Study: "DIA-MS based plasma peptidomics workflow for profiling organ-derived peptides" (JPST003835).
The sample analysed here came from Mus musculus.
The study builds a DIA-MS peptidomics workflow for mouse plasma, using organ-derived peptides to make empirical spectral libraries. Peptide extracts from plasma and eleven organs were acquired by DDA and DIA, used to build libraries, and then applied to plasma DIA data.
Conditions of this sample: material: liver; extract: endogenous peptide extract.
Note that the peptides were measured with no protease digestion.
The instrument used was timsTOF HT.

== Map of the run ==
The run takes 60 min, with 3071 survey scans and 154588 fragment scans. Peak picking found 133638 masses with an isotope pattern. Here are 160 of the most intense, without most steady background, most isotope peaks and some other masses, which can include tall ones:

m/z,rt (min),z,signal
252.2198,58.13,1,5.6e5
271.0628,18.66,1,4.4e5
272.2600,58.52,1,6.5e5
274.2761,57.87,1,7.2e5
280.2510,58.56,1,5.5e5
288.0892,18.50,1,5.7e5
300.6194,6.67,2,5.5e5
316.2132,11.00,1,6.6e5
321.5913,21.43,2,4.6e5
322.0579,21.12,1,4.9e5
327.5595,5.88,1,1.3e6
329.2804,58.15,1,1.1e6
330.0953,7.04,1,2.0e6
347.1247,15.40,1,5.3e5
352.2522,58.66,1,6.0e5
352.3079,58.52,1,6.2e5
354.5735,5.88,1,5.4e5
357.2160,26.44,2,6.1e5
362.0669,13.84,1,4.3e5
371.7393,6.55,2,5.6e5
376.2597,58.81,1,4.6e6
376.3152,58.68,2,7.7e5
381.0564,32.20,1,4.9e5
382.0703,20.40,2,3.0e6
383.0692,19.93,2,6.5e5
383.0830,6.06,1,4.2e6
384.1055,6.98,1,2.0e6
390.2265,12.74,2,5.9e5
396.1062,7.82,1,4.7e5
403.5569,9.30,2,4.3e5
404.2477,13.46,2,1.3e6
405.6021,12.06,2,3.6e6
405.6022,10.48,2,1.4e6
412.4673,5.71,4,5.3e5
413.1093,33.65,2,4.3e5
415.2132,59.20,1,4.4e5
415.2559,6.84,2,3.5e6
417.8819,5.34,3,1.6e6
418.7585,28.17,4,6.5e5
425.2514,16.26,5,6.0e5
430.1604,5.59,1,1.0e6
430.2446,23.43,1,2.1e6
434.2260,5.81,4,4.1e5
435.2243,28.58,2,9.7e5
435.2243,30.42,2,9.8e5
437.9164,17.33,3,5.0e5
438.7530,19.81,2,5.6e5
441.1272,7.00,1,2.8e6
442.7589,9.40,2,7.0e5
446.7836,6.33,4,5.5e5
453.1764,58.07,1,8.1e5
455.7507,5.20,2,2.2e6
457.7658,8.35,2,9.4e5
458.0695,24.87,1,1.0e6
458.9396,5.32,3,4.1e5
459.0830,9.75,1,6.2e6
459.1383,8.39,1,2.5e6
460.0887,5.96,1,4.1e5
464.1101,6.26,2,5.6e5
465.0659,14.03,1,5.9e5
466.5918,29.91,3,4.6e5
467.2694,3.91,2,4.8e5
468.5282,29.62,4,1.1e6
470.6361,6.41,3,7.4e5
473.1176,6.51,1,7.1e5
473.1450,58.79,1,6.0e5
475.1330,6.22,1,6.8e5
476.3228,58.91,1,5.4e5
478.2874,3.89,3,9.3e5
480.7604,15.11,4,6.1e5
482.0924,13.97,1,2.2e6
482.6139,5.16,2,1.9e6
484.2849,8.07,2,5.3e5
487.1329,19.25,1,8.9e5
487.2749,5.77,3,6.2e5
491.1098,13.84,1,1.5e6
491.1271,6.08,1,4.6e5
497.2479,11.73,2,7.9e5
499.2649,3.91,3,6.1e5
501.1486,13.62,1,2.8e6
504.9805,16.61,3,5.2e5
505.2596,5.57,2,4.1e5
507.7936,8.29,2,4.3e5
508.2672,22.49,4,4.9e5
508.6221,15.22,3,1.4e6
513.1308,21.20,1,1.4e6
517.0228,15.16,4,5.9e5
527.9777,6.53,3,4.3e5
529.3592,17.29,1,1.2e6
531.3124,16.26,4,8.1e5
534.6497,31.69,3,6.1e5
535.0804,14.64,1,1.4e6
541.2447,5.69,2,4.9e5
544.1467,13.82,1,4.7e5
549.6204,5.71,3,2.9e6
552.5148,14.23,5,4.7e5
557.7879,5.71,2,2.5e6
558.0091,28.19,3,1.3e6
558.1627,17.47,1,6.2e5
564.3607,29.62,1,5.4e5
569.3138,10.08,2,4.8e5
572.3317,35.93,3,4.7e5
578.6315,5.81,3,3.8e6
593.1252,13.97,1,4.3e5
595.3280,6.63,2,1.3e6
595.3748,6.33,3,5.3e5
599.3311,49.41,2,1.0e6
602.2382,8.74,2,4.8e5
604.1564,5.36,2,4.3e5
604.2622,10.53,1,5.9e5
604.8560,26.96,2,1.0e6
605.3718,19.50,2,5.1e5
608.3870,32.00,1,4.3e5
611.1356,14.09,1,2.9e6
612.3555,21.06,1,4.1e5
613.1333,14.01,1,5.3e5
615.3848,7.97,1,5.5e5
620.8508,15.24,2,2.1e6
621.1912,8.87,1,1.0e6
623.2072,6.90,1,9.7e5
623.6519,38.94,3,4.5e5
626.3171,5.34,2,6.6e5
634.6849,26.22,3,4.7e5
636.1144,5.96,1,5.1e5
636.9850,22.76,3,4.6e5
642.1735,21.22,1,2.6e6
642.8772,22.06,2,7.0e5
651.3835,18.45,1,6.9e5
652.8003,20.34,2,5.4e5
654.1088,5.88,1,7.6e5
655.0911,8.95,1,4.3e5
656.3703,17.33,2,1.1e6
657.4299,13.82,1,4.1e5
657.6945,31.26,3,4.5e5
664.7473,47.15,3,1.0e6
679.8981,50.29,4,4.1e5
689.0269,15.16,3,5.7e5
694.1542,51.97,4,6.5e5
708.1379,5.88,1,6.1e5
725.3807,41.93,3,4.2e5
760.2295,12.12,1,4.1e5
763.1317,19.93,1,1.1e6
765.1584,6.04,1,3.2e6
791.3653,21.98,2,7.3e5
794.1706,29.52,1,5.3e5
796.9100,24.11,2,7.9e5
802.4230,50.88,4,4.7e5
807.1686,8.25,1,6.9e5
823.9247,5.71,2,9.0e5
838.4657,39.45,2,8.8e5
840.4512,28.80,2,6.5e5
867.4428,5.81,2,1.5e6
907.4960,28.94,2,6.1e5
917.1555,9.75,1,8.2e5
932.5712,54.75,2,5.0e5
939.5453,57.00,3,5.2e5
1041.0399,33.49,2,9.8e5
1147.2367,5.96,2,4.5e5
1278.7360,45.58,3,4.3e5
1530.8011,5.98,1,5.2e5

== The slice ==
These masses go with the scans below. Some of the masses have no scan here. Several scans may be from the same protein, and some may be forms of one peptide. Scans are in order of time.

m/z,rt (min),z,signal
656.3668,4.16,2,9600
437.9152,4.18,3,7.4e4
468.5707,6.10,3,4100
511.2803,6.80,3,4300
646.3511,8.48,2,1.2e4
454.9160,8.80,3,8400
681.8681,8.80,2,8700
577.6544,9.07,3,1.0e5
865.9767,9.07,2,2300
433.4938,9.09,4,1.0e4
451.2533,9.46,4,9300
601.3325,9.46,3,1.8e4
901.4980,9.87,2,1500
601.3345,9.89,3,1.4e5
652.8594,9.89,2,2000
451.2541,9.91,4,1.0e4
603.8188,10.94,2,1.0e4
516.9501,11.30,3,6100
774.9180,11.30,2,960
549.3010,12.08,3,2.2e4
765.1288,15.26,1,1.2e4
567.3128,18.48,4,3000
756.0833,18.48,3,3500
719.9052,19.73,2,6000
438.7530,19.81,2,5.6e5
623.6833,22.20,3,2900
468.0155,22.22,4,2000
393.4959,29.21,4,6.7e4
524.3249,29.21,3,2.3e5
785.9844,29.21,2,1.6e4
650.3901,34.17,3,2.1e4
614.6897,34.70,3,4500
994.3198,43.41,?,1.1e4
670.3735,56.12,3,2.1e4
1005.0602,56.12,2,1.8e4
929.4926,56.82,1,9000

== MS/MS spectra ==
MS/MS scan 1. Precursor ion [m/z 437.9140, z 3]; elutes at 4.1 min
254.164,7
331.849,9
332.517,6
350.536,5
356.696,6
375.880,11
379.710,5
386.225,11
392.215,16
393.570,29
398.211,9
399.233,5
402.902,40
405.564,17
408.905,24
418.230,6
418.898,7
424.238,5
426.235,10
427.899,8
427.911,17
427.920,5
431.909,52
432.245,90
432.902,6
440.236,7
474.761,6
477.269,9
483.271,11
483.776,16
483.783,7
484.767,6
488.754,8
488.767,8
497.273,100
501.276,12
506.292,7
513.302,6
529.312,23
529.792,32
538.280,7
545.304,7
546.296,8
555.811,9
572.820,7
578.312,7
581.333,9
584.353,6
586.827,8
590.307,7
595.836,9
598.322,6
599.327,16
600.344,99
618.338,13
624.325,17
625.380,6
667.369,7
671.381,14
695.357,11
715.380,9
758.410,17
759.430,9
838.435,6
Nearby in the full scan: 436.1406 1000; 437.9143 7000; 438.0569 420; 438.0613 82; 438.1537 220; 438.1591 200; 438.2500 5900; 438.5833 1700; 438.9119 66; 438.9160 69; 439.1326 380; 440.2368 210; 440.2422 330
Plausible peptides:
* PRGSRSAAARPVS, 99%
Protein: Coiled-coil-helix-coiled-coil-helix domain containing 10 (Chchd10, Q7TNL9)
Peak labels: 254.164: b2, 356.696: b7^2, 379.710: y8^2, 392.215: b8^2, 398.211: b4, 405.564: y12^3, 431.909: prec-18^3, 432.245: prec-17^3, 497.273: b10-17^2, 501.276: y10^2, 529.312: y5, 529.792: y11^2, 545.304: b11-18^2, 599.327: y12-17^2, 600.344: y6, 624.325: b6-17, 671.381: y7, 695.357: b7-17, 758.410: y8

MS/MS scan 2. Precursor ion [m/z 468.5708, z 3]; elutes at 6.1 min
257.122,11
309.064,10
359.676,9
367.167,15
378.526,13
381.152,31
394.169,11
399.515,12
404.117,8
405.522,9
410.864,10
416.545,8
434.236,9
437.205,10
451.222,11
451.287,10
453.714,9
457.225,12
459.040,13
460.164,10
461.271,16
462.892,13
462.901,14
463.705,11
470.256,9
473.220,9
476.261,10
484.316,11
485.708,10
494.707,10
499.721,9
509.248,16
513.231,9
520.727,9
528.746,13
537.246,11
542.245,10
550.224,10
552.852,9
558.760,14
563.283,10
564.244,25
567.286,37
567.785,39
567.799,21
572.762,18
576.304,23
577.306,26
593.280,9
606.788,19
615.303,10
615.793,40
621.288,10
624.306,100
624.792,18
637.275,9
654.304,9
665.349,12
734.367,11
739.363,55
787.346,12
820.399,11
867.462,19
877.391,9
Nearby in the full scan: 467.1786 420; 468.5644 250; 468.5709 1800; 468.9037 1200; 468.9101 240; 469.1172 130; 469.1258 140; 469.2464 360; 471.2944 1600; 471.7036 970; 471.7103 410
Plausible peptides:
* GVNHEKYDNSLK, 99%
Protein: Glyceraldehyde-3-phosphate dehydrogenase (Gapdh, P16858)
Peak labels: 378.526: y9^3, 381.152: internal NHE, 416.545: y10^3, 434.236: y7^2, 461.271: y4, 462.892: prec-17^3, 463.705: b8-17^2, 509.248: a5, 520.727: b9-17^2, 537.246: b5, 564.244: b10-17^2, 567.286: y9^2, 567.785: y9^2 isotope, 572.762: b10^2, 576.304: y5, 615.303: y10-18^2, 615.793: y10-17^2, 624.306: y10^2, 665.349: b6, 739.363: y6, 867.462: y7

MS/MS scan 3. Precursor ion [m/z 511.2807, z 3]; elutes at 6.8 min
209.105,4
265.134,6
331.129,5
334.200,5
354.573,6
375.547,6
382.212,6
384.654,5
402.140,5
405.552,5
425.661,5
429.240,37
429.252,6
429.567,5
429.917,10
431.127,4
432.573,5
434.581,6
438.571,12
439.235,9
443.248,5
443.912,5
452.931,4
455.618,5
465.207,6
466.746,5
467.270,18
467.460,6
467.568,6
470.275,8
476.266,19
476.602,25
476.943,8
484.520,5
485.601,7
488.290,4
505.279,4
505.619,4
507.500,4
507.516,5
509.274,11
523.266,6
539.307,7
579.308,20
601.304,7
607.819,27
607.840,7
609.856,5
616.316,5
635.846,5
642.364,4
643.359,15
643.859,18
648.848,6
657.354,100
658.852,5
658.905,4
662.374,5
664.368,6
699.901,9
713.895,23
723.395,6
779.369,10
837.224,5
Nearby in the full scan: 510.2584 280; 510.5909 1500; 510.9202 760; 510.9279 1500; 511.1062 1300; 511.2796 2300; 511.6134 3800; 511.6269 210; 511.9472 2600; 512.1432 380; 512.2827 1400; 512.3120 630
Plausible peptides:
* AHNRHYKHLGVLS, 98%
Protein: Solute carrier family 25 member 16 (Slc25a16, Q8C0K5)
Peak labels: 209.105: b2, 505.279: prec-18^3, 505.619: prec-18^3 isotope, 579.308: b9^2, 607.819: b10^2, 616.316: b5, 648.848: b11-17^2, 657.354: b11^2, 662.374: y11^2, 713.895: b12^2, 779.369: b6

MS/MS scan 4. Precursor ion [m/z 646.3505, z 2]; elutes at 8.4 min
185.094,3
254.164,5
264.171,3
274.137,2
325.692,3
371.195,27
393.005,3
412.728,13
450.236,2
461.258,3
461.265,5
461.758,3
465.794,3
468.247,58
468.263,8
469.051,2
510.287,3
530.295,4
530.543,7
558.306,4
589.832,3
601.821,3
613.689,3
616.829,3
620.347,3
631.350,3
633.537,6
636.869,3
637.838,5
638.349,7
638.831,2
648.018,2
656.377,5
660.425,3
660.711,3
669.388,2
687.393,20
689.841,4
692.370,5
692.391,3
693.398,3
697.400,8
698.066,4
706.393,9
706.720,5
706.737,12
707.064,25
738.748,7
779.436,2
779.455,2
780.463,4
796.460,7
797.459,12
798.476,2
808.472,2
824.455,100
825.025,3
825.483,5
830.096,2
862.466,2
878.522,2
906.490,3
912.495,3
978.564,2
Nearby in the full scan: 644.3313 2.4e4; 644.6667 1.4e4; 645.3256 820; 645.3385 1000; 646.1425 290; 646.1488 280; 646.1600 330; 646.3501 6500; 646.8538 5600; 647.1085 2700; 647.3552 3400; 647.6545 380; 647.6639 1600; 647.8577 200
Plausible peptides:
* RPAPPPAHPPPSA, 98%
Protein: Coiled-coil-helix-coiled-coil-helix domain containing 10 (Chchd10, Q7TNL9)
Peak labels: 185.094: internal PS, 254.164: b2, 274.137: y3, 371.195: y4, 412.728: b8^2, 450.236: y5-18, 461.258: b9^2, 461.758: b9^2 isotope, 468.247: y5, 558.306: b11^2, 601.821: b12^2, 637.838: prec-17^2, 669.388: b7-18, 687.393: b7, 796.460: a8, 824.455: b8

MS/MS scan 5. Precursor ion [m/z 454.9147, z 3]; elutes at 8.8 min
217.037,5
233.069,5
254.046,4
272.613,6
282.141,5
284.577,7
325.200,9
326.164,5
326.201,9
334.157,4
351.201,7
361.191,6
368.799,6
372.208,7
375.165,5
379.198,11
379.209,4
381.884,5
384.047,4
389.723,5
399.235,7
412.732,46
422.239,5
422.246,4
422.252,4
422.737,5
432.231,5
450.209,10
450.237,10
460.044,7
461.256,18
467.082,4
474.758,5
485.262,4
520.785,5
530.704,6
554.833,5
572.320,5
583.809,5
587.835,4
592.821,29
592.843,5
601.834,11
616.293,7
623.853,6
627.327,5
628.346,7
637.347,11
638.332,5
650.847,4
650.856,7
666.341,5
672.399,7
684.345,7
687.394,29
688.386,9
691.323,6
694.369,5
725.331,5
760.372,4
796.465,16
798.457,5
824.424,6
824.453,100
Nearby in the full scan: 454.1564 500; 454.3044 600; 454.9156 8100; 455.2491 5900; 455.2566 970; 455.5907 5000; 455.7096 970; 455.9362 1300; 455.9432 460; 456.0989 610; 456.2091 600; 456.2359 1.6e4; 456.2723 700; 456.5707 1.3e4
Relative to scan 4, this peptide measures about 71.04 Da heavier. The peaks in common include scan 4's b7, b8, b8^2, b9^2 and b12^2. Shifted by that mass: scan 4's b2 to 325.200 (b3 here).
Plausible peptides:
* RPAPPPAHPPPSAA, 99%
Protein: Coiled-coil-helix-coiled-coil-helix domain containing 10 (Chchd10, Q7TNL9)
Peak labels: 325.200: b3, 379.198: internal PPPS, 412.732: b8^2, 422.252: b4, 450.237: internal PPPSA, 461.256: b9^2, 592.821: b12-18^2, 601.834: b12^2, 628.346: b13-18^2, 637.347: b13^2, 687.394: b7, 796.465: a8, 824.453: b8

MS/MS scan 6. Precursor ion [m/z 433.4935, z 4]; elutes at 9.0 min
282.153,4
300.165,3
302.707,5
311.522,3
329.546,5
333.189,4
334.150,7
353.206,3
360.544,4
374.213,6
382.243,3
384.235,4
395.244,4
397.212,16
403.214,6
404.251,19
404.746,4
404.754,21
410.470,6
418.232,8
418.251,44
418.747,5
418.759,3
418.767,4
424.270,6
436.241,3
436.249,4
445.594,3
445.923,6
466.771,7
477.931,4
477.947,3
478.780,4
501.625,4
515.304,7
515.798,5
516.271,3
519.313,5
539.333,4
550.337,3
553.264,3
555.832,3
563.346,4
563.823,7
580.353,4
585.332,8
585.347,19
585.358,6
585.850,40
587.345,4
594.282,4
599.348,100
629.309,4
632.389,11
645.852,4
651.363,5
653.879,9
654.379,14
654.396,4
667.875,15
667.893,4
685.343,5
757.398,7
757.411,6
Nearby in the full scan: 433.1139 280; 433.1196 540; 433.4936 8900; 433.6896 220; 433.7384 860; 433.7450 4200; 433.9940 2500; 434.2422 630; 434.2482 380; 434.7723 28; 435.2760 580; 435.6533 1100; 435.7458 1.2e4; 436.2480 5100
Plausible peptides:
* ARPVSRPAPPPAHPPPS, 99%
Protein: Coiled-coil-helix-coiled-coil-helix domain containing 10 (Chchd10, Q7TNL9)
Peak labels: 311.522: b9^3, 374.213: b7-17^2, 397.212: y4, 403.214: internal PPAH, 418.251: b8^2, 424.270: b4, 445.594: b13^3, 466.771: b9^2, 477.931: b14^3, 515.304: b10^2, 563.823: b11^2, 599.348: b12^2, 667.875: b13^2

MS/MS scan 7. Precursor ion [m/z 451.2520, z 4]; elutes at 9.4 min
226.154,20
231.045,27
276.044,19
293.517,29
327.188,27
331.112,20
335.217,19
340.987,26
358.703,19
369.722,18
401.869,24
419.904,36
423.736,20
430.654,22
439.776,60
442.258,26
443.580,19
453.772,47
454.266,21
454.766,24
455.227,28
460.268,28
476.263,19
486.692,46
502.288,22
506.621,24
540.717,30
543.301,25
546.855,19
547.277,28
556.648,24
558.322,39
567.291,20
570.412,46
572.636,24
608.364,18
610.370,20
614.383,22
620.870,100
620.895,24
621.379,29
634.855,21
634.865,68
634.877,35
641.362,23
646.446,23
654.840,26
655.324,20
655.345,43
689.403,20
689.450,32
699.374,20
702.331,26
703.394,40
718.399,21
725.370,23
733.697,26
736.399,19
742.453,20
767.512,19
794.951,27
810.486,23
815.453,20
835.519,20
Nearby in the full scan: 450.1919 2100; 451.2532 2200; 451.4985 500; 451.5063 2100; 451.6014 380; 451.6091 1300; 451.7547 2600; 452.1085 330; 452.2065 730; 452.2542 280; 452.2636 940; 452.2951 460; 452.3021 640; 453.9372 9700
Against scan 6, the neutral mass is about 71.03 Da heavier. Moved by the same mass, divided by the ion's charge: scan 6's b8^2 to 453.772 (b9^2 here), b12^2 to 634.865 (b13^2 here), b13^2 to 703.394 (b14^2 here).
Plausible peptides:
* AARPVSRPAPPPAHPPPS, 90%
Protein: Coiled-coil-helix-coiled-coil-helix domain containing 10 (Chchd10, Q7TNL9)
Peak labels: 369.722: b7^2, 453.772: b9^2, 634.865: b13^2, 703.394: b14^2

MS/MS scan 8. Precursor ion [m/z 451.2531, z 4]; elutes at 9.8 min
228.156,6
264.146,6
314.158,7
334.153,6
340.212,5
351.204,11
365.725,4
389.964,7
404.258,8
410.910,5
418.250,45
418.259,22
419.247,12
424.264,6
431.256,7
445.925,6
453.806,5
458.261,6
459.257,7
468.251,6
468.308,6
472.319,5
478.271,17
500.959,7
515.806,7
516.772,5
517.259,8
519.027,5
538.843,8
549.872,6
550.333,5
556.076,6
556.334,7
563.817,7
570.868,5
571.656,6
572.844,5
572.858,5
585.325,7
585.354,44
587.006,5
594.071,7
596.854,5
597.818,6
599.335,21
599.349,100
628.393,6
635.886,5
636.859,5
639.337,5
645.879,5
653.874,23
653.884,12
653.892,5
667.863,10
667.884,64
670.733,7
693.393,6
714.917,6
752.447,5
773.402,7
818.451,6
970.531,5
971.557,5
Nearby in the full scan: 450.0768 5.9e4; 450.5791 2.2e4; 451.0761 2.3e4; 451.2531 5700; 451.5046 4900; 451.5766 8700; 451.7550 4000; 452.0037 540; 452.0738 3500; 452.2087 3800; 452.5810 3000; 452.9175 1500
Relative to scan 6, the neutral mass is about 71.04 Da heavier. Recurring here: that scan's b4, b8^2, b11^2, b12^2 and b13^2. Shifted by that mass: scan 6's y4 to 468.251 (y5 here).
Plausible peptides:
* ARPVSRPAPPPAHPPPSA, 90%
Protein: Coiled-coil-helix-coiled-coil-helix domain containing 10 (Chchd10, Q7TNL9)
Peak labels: 418.250: b8^2, 424.264: b4, 458.261: b9-17^2, 468.251: y5, 563.817: b11^2, 571.656: b17^3, 599.349: b12^2, 667.884: b13^2, 773.402: y8, 818.451: b8-17

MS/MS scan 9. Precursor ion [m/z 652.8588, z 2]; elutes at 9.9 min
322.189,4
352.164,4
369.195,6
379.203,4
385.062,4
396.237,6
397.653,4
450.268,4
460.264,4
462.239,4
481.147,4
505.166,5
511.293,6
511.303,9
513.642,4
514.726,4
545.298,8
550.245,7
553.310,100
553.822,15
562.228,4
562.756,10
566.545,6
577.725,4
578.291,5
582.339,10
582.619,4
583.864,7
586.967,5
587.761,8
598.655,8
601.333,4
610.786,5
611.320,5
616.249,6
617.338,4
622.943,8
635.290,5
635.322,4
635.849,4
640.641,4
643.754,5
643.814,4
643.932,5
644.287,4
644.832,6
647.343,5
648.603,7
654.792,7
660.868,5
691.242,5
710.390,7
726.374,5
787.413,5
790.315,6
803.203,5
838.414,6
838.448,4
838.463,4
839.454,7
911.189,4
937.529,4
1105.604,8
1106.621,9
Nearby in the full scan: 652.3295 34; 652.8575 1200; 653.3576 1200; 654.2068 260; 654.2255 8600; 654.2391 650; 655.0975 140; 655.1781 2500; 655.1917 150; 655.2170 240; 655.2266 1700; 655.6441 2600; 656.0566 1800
Plausible peptides:
* AQPAVQQAPARPA, 99%
Protein: Coiled-coil-helix-coiled-coil-helix domain containing 10 (Chchd10, Q7TNL9)
Peak labels: 396.237: y4-18, 511.303: y5, 553.310: y11^2, 578.291: b6-17, 582.339: y6, 617.338: y12^2, 710.390: y7, 838.448: y8, 937.529: y9, 1105.604: y11

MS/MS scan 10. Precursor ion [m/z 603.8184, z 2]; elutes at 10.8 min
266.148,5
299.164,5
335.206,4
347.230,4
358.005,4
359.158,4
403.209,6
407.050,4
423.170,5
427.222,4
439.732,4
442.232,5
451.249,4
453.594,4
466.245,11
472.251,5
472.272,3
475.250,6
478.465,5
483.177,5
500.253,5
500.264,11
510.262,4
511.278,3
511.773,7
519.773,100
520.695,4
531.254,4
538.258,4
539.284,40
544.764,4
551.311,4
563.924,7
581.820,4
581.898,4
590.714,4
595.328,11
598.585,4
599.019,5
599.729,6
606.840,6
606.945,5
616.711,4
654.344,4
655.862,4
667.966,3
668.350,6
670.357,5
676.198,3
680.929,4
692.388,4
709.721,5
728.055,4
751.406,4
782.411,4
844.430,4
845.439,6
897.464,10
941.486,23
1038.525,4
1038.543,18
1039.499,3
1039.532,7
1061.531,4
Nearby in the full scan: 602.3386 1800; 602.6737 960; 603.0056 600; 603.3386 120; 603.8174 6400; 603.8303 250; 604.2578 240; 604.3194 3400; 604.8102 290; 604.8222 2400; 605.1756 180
Plausible peptides:
* PAPPPAHPPPSAA, 90%
Protein: Coiled-coil-helix-coiled-coil-helix domain containing 10 (Chchd10, Q7TNL9)
Peak labels: 266.148: b3, 403.209: internal PPAH, 442.232: y5, 500.264: internal PPPAH, 519.773: y11^2, 539.284: y6, 668.350: b7, 844.430: y9, 941.486: y10, 1038.543: y11

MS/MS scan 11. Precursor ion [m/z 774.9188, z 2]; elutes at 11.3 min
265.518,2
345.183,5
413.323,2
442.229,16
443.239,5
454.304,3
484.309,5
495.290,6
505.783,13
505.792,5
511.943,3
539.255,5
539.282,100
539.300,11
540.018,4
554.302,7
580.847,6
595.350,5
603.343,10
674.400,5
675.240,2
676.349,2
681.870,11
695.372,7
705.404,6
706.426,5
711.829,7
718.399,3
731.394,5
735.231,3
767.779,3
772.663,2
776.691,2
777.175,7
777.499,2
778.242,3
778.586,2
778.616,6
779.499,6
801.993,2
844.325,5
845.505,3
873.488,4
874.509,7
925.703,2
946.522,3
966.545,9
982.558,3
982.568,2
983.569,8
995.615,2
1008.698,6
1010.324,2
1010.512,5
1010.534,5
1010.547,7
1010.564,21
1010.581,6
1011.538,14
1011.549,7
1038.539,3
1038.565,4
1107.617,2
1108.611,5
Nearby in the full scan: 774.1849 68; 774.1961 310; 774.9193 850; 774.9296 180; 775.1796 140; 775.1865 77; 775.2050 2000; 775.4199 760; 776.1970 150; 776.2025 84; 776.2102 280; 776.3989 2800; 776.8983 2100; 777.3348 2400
Compared with scan 5, the neutral mass is about 186.10 Da heavier. Shifted by that mass, divided by the ion's charge: that scan's b7 to 873.488 (b9 here), b8 to 1010.547 (b10 here), b8^2 to 505.783 (b10^2 here), b9^2 to 554.302 (b11^2 here).
Plausible peptides:
* VSRPAPPPAHPPPSAA, 90%
Protein: Coiled-coil-helix-coiled-coil-helix domain containing 10 (Chchd10, Q7TNL9)
Peak labels: 345.183: y4, 442.229: y5, 505.783: b10^2, 539.282: y6, 554.302: b11^2, 676.349: y7, 681.870: y14^2, 705.404: b7, 845.505: a9, 873.488: b9, 982.558: a10, 1010.547: b10, 1038.539: y11, 1107.617: b11

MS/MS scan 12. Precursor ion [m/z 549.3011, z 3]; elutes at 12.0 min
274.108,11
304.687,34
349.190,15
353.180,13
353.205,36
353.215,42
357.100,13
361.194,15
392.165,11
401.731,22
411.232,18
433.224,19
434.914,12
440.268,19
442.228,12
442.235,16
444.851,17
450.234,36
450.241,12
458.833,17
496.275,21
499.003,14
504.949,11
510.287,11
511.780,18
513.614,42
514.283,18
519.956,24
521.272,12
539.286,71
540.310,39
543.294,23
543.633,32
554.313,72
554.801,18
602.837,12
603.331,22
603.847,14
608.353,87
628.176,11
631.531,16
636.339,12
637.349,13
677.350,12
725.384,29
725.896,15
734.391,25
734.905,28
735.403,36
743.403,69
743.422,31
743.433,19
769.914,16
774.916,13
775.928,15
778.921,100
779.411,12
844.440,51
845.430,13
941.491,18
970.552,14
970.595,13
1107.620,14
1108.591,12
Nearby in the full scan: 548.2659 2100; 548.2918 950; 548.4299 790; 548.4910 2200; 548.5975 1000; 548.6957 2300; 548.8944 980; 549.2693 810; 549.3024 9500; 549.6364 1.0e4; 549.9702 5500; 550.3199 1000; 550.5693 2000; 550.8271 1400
Against scan 11, this peptide measures about 97.06 Da heavier. The peaks in common include scan 11's y5 and y6. Moved by the same mass, divided by the ion's charge: that scan's b9 to 970.552 (b10 here), b10 to 1107.620 (b11 here), b10^2 to 554.313 (b11^2 here), b11^2 to 602.837 (b12^2 here).
Plausible peptides:
* PVSRPAPPPAHPPPSAA, 99%
Protein: Coiled-coil-helix-coiled-coil-helix domain containing 10 (Chchd10, Q7TNL9)
Peak labels: 353.180: internal PPSA, 353.205: b7^2, 401.731: b8^2, 440.268: b4, 442.228: y5, 450.234: internal PPPSA, 521.272: y6-18, 539.286: y6, 543.294: prec-18^3, 543.633: prec-17^3, 554.313: b11^2, 602.837: b12^2, 608.353: b6, 725.384: y15^2, 734.391: b15-18^2, 743.403: b15^2, 769.914: b16-18^2, 774.916: y16^2, 778.921: b16^2, 844.440: y9, 941.491: y10, 970.552: b10, 1107.620: b11

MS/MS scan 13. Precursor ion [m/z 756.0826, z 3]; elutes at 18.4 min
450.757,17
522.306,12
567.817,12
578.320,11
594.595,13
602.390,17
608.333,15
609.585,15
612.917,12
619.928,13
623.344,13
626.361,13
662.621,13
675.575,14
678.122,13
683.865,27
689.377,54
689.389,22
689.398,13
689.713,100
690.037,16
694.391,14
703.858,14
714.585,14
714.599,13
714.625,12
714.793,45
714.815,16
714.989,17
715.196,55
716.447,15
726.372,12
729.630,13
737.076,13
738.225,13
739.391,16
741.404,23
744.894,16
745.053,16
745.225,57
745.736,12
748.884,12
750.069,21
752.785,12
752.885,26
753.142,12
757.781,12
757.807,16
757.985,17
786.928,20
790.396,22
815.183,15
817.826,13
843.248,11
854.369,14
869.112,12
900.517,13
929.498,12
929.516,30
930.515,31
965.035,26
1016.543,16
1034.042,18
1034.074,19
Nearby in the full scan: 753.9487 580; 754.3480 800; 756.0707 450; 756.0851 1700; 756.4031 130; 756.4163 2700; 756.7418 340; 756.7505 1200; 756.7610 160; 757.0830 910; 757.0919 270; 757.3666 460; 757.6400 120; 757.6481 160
Plausible peptides:
* TVHAITATQKTVDGPSGKLWR, 90%
Protein: Glyceraldehyde-3-phosphate dehydrogenase (Gapdh, P16858)
Peak labels: 450.757: y8^2, 522.306: b5, 567.817: b11-18^2, 608.333: y11^2, 623.344: b6, 626.361: b12^2, 683.865: b13^2, 689.377: y19^3, 689.713: y19^3 isotope, 694.391: b7, 703.858: b14-17^2, 750.069: prec-18^3, 786.928: y14^2, 900.517: y8, 929.516: y17^2, 965.035: y18^2

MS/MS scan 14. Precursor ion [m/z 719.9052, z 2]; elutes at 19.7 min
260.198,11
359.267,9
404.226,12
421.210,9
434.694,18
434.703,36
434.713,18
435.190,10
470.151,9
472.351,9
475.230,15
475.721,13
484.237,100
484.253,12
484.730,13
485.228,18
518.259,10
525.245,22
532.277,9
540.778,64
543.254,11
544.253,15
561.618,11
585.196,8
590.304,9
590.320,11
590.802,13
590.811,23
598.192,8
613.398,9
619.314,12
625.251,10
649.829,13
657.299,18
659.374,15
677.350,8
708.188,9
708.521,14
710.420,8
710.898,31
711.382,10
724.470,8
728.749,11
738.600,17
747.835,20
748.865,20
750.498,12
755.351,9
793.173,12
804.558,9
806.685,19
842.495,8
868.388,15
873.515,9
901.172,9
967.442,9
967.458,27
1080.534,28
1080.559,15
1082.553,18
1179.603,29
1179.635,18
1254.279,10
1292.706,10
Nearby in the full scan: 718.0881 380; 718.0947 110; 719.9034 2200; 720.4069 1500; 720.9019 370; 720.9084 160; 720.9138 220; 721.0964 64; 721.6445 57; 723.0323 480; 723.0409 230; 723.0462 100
Plausible peptides:
* RPSSDNPNVLVLK, 99%
Protein: Solute carrier family 25 member 16 (Slc25a16, Q8C0K5)
Peak labels: 260.198: y2, 359.267: y3, 434.703: b8^2, 472.351: y4, 475.230: b9-18^2, 475.721: b9-17^2, 484.237: b9^2, 525.245: b5-18, 540.778: b10^2, 543.254: b5, 590.304: b11^2, 590.802: b11^2 isotope, 657.299: b6, 710.898: prec-18^2, 711.382: prec-17^2, 868.388: b8, 967.458: b9, 1080.534: b10, 1179.603: b11, 1292.706: b12

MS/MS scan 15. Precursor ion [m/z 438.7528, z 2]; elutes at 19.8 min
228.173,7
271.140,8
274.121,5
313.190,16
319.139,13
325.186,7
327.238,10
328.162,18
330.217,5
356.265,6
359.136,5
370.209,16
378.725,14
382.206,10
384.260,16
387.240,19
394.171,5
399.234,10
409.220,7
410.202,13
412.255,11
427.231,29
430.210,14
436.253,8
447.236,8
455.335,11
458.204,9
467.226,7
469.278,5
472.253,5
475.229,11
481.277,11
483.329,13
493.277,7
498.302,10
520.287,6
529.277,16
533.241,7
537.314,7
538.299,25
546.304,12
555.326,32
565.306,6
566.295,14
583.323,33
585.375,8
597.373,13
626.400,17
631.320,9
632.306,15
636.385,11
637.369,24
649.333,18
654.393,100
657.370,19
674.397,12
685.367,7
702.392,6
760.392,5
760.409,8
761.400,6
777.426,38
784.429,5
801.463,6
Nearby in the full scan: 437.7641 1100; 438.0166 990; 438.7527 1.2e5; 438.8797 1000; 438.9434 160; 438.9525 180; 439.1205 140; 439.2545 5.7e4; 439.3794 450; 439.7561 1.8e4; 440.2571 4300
Plausible peptides:
* VKVGVNGFG, 99%
Protein: Glyceraldehyde-3-phosphate dehydrogenase (Gapdh, P16858)
Peak labels: 228.173: b2, 271.140: internal GVN, 319.139: internal NGF, 327.238: b3, 328.162: internal GVNG, 356.265: a4, 370.209: internal VGVN, 384.260: b4, 394.171: y4, 455.335: a5, 483.329: b5, 533.241: y6-17, 597.373: b6, 626.400: a7, 632.306: y7-17, 636.385: b7-18, 637.369: b7-17, 649.333: y7, 654.393: b7, 760.392: y8-17, 777.426: y8, 784.429: b8-17, 801.463: b8

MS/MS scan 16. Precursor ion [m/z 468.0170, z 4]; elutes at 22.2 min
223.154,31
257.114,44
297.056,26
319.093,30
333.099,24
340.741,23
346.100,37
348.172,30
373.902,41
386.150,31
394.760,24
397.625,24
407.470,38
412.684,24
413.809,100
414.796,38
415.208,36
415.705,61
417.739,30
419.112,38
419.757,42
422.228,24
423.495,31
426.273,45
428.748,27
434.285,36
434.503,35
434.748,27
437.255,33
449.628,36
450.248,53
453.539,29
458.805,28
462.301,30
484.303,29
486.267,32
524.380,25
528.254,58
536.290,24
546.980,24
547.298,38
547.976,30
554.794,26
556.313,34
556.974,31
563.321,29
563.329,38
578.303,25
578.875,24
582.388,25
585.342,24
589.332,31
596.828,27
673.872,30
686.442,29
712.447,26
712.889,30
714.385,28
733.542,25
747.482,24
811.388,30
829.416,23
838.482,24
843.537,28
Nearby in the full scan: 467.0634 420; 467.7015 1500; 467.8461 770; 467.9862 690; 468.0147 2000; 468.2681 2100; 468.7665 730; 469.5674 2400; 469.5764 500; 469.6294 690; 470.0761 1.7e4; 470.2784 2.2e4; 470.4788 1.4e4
Plausible peptides:
* KNKDVEDPEKIKELIA, 99%
Protein: Electron transfer flavoprotein regulatory factor 1 (Etfrf1, Q91V16)
Peak labels: 415.208: b7^2, 486.267: b4, 528.254: b9^2, 556.313: b14^3, 585.342: b5, 686.442: y6, 712.889: b12^2, 714.385: b6, 811.388: b7-18, 829.416: b7

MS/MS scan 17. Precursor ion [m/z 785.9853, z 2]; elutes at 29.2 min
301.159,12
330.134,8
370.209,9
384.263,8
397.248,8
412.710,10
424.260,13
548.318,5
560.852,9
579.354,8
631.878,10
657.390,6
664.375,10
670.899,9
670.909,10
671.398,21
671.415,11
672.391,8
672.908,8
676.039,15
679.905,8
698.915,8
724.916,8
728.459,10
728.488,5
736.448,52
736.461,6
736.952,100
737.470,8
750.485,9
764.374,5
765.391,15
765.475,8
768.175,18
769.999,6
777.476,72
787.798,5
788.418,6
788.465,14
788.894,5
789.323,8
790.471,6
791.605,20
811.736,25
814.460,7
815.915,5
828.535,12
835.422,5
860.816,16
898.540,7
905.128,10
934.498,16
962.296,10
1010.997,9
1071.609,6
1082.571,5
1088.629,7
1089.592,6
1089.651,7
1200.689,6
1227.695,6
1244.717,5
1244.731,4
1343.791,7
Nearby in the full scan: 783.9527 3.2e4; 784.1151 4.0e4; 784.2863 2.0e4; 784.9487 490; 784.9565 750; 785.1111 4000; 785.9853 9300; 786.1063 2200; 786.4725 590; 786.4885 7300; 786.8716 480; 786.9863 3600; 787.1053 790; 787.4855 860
Against scan 15, the neutral mass is about 694.47 Da heavier. The peaks in common include scan 15's b4. Moved by the same mass: that scan's y4 to 1088.629 (y10 here), y7 to 1343.791 (y13 here).
Plausible peptides:
* VKVGVNGFGRIGRLV, 90%
Protein: Glyceraldehyde-3-phosphate dehydrogenase (Gapdh, P16858)
Peak labels: 370.209: internal VGVN, 384.263: b4, 579.354: b6-18, 670.899: b13^2, 672.391: y13^2, 736.448: y14^2, 777.476: prec-17^2, 1071.609: y10-17, 1088.629: y10, 1227.695: y12-17, 1244.717: y12, 1343.791: y13

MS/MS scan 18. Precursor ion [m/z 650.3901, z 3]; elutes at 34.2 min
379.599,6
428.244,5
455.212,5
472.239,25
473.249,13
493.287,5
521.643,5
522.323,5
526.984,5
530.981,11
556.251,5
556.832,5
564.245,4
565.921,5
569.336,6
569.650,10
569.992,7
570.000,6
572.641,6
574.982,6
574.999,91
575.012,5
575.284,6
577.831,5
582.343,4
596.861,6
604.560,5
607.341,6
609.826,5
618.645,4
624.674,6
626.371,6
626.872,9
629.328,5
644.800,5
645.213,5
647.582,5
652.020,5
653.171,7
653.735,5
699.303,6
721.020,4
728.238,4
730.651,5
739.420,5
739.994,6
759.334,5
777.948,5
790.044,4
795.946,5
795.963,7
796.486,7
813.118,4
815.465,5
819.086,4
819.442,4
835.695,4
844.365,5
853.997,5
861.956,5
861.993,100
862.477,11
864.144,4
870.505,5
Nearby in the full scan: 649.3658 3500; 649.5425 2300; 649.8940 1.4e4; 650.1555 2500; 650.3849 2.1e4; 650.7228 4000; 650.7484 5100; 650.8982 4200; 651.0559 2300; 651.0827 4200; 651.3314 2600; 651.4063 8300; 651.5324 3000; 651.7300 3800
Plausible peptides:
* IIPASTGAAKAVGKVIPELN, 60%
* other, 40%
Protein: Glyceraldehyde-3-phosphate dehydrogenase (Gapdh, P16858), if the peptide is right
Peak labels: 455.212: y4-17, 472.239: y4, 569.336: b13^2, 574.999: y18^3, 777.948: y16^2, 861.993: y18^2

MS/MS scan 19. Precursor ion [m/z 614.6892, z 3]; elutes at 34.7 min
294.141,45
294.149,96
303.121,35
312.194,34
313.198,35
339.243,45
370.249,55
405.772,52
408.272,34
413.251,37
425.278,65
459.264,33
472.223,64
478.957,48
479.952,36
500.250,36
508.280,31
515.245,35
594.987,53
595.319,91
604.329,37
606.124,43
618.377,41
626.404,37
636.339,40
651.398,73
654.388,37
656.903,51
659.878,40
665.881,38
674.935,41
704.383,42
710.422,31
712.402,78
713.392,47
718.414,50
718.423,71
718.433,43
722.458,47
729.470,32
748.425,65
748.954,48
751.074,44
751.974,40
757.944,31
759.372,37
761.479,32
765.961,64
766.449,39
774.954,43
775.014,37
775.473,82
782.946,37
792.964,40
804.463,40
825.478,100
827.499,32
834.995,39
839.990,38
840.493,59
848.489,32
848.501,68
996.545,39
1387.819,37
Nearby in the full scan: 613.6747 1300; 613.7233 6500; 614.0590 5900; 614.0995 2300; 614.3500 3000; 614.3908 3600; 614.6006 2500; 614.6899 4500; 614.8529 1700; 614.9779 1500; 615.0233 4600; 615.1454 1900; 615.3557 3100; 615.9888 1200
Plausible peptides:
* AENGKLVINGKPITIFQ, 99%
Protein: Glyceraldehyde-3-phosphate dehydrogenase (Gapdh, P16858)
Peak labels: 294.141: y2, 312.194: internal PIT, 413.251: b8^2, 425.278: internal PITI, 500.250: b5, 508.280: y4, 595.319: b6-18, 604.329: y5-17, 712.402: b7, 718.414: y6, 765.961: b15-18^2, 766.449: b15-17^2, 774.954: b15^2, 825.478: b8, 839.990: b16-17^2, 840.493: b16-17^2 isotope, 848.489: b16^2, 996.545: b10

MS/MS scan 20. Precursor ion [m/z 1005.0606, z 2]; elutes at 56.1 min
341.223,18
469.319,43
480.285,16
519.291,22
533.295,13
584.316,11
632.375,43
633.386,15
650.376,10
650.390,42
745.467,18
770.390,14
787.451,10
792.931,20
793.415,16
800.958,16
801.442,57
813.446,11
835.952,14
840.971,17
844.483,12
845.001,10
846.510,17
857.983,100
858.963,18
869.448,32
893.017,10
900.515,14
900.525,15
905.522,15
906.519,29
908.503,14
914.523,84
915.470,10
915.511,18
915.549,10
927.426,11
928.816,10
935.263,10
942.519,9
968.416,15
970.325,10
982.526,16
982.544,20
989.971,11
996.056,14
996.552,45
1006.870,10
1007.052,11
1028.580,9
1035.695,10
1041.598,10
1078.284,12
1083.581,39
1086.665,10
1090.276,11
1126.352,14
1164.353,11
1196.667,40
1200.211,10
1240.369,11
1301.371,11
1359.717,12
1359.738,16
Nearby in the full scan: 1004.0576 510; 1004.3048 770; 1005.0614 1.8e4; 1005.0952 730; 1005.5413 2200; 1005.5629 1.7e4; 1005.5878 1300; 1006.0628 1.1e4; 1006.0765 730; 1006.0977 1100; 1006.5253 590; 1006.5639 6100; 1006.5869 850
Plausible peptides:
* [+42.0106]-ANSLRGEVLTLYKNLLY, 99%
Protein: Electron transfer flavoprotein regulatory factor 1 (Etfrf1, Q91V16)
Peak labels: 519.291: internal LYKN, 533.295: b10-18^2, 584.316: b5, 650.390: y5, 770.390: b7, 792.931: b14-17^2, 801.442: b14^2, 813.446: y6, 857.983: b15^2, 869.448: b8, 905.522: b16-18^2, 914.523: b16^2, 982.526: b9, 996.056: prec-18^2, 996.552: prec-17^2, 1083.581: b10, 1196.667: b11, 1359.717: b12

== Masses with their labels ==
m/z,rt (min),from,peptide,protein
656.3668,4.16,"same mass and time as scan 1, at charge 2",PRGSRSAAARPVS,Chchd10
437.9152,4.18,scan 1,PRGSRSAAARPVS,Chchd10
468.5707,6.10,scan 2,GVNHEKYDNSLK,Gapdh
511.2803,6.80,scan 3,AHNRHYKHLGVLS,Slc25a16
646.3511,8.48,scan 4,RPAPPPAHPPPSA,Chchd10
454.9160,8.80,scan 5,RPAPPPAHPPPSAA,Chchd10
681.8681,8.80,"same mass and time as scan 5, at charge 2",RPAPPPAHPPPSAA,Chchd10
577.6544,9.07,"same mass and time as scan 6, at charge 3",ARPVSRPAPPPAHPPPS,Chchd10
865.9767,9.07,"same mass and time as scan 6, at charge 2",ARPVSRPAPPPAHPPPS,Chchd10
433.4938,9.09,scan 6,ARPVSRPAPPPAHPPPS,Chchd10
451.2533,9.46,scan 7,AARPVSRPAPPPAHPPPS,Chchd10
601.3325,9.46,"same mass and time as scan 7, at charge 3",AARPVSRPAPPPAHPPPS,Chchd10
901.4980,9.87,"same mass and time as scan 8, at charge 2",ARPVSRPAPPPAHPPPSA,Chchd10
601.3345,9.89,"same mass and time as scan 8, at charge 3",ARPVSRPAPPPAHPPPSA,Chchd10
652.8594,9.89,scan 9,AQPAVQQAPARPA,Chchd10
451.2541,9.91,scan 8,ARPVSRPAPPPAHPPPSA,Chchd10
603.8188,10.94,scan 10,PAPPPAHPPPSAA,Chchd10
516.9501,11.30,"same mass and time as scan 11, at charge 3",VSRPAPPPAHPPPSAA,Chchd10
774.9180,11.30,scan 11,VSRPAPPPAHPPPSAA,Chchd10
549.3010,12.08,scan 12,PVSRPAPPPAHPPPSAA,Chchd10
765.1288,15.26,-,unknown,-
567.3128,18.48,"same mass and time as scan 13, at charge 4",TVHAITATQKTVDGPSGKLWR,Gapdh
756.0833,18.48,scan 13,TVHAITATQKTVDGPSGKLWR,Gapdh
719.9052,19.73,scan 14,RPSSDNPNVLVLK,Slc25a16
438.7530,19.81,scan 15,VKVGVNGFG,Gapdh
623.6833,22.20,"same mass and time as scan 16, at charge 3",KNKDVEDPEKIKELIA,Etfrf1
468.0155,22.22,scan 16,KNKDVEDPEKIKELIA,Etfrf1
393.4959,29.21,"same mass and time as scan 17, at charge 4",VKVGVNGFGRIGRLV,Gapdh
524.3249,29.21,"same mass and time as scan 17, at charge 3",VKVGVNGFGRIGRLV,Gapdh
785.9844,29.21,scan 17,VKVGVNGFGRIGRLV,Gapdh
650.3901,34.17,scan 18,IIPASTGAAKAVGKVIPELN (uncertain),"Gapdh, if the peptide is right"
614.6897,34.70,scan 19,AENGKLVINGKPITIFQ,Gapdh
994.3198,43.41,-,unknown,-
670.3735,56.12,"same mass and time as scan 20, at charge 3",[+42.0106]-ANSLRGEVLTLYKNLLY,Etfrf1
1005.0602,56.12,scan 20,[+42.0106]-ANSLRGEVLTLYKNLLY,Etfrf1
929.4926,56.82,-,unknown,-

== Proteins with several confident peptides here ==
- Scans 1, 4, 5, 6, 7, 8, 9, 10, 11 and 12: 10 peptides of Coiled-coil-helix-coiled-coil-helix domain containing 10 (Chchd10, Q7TNL9). These scans cover residues 2-28 and 77-89 of its 138 residues.
- Scans 2, 13, 15, 17 and 19: 5 peptides of Glyceraldehyde-3-phosphate dehydrogenase (Gapdh, P16858). These scans cover residues 2-16, 60-76, 132-143 and 175-195 of its 333 residues. Scan 18 may belong here too.
- Scans 3 and 14: 2 peptides of Solute carrier family 25 member 16 (Slc25a16, Q8C0K5). These scans cover residues 66-78 and 227-239 of its 332 residues.
- Scans 16 and 20: 2 peptides of Electron transfer flavoprotein regulatory factor 1 (Etfrf1, Q91V16). These scans cover residues 2-18 and 40-55 of its 86 residues.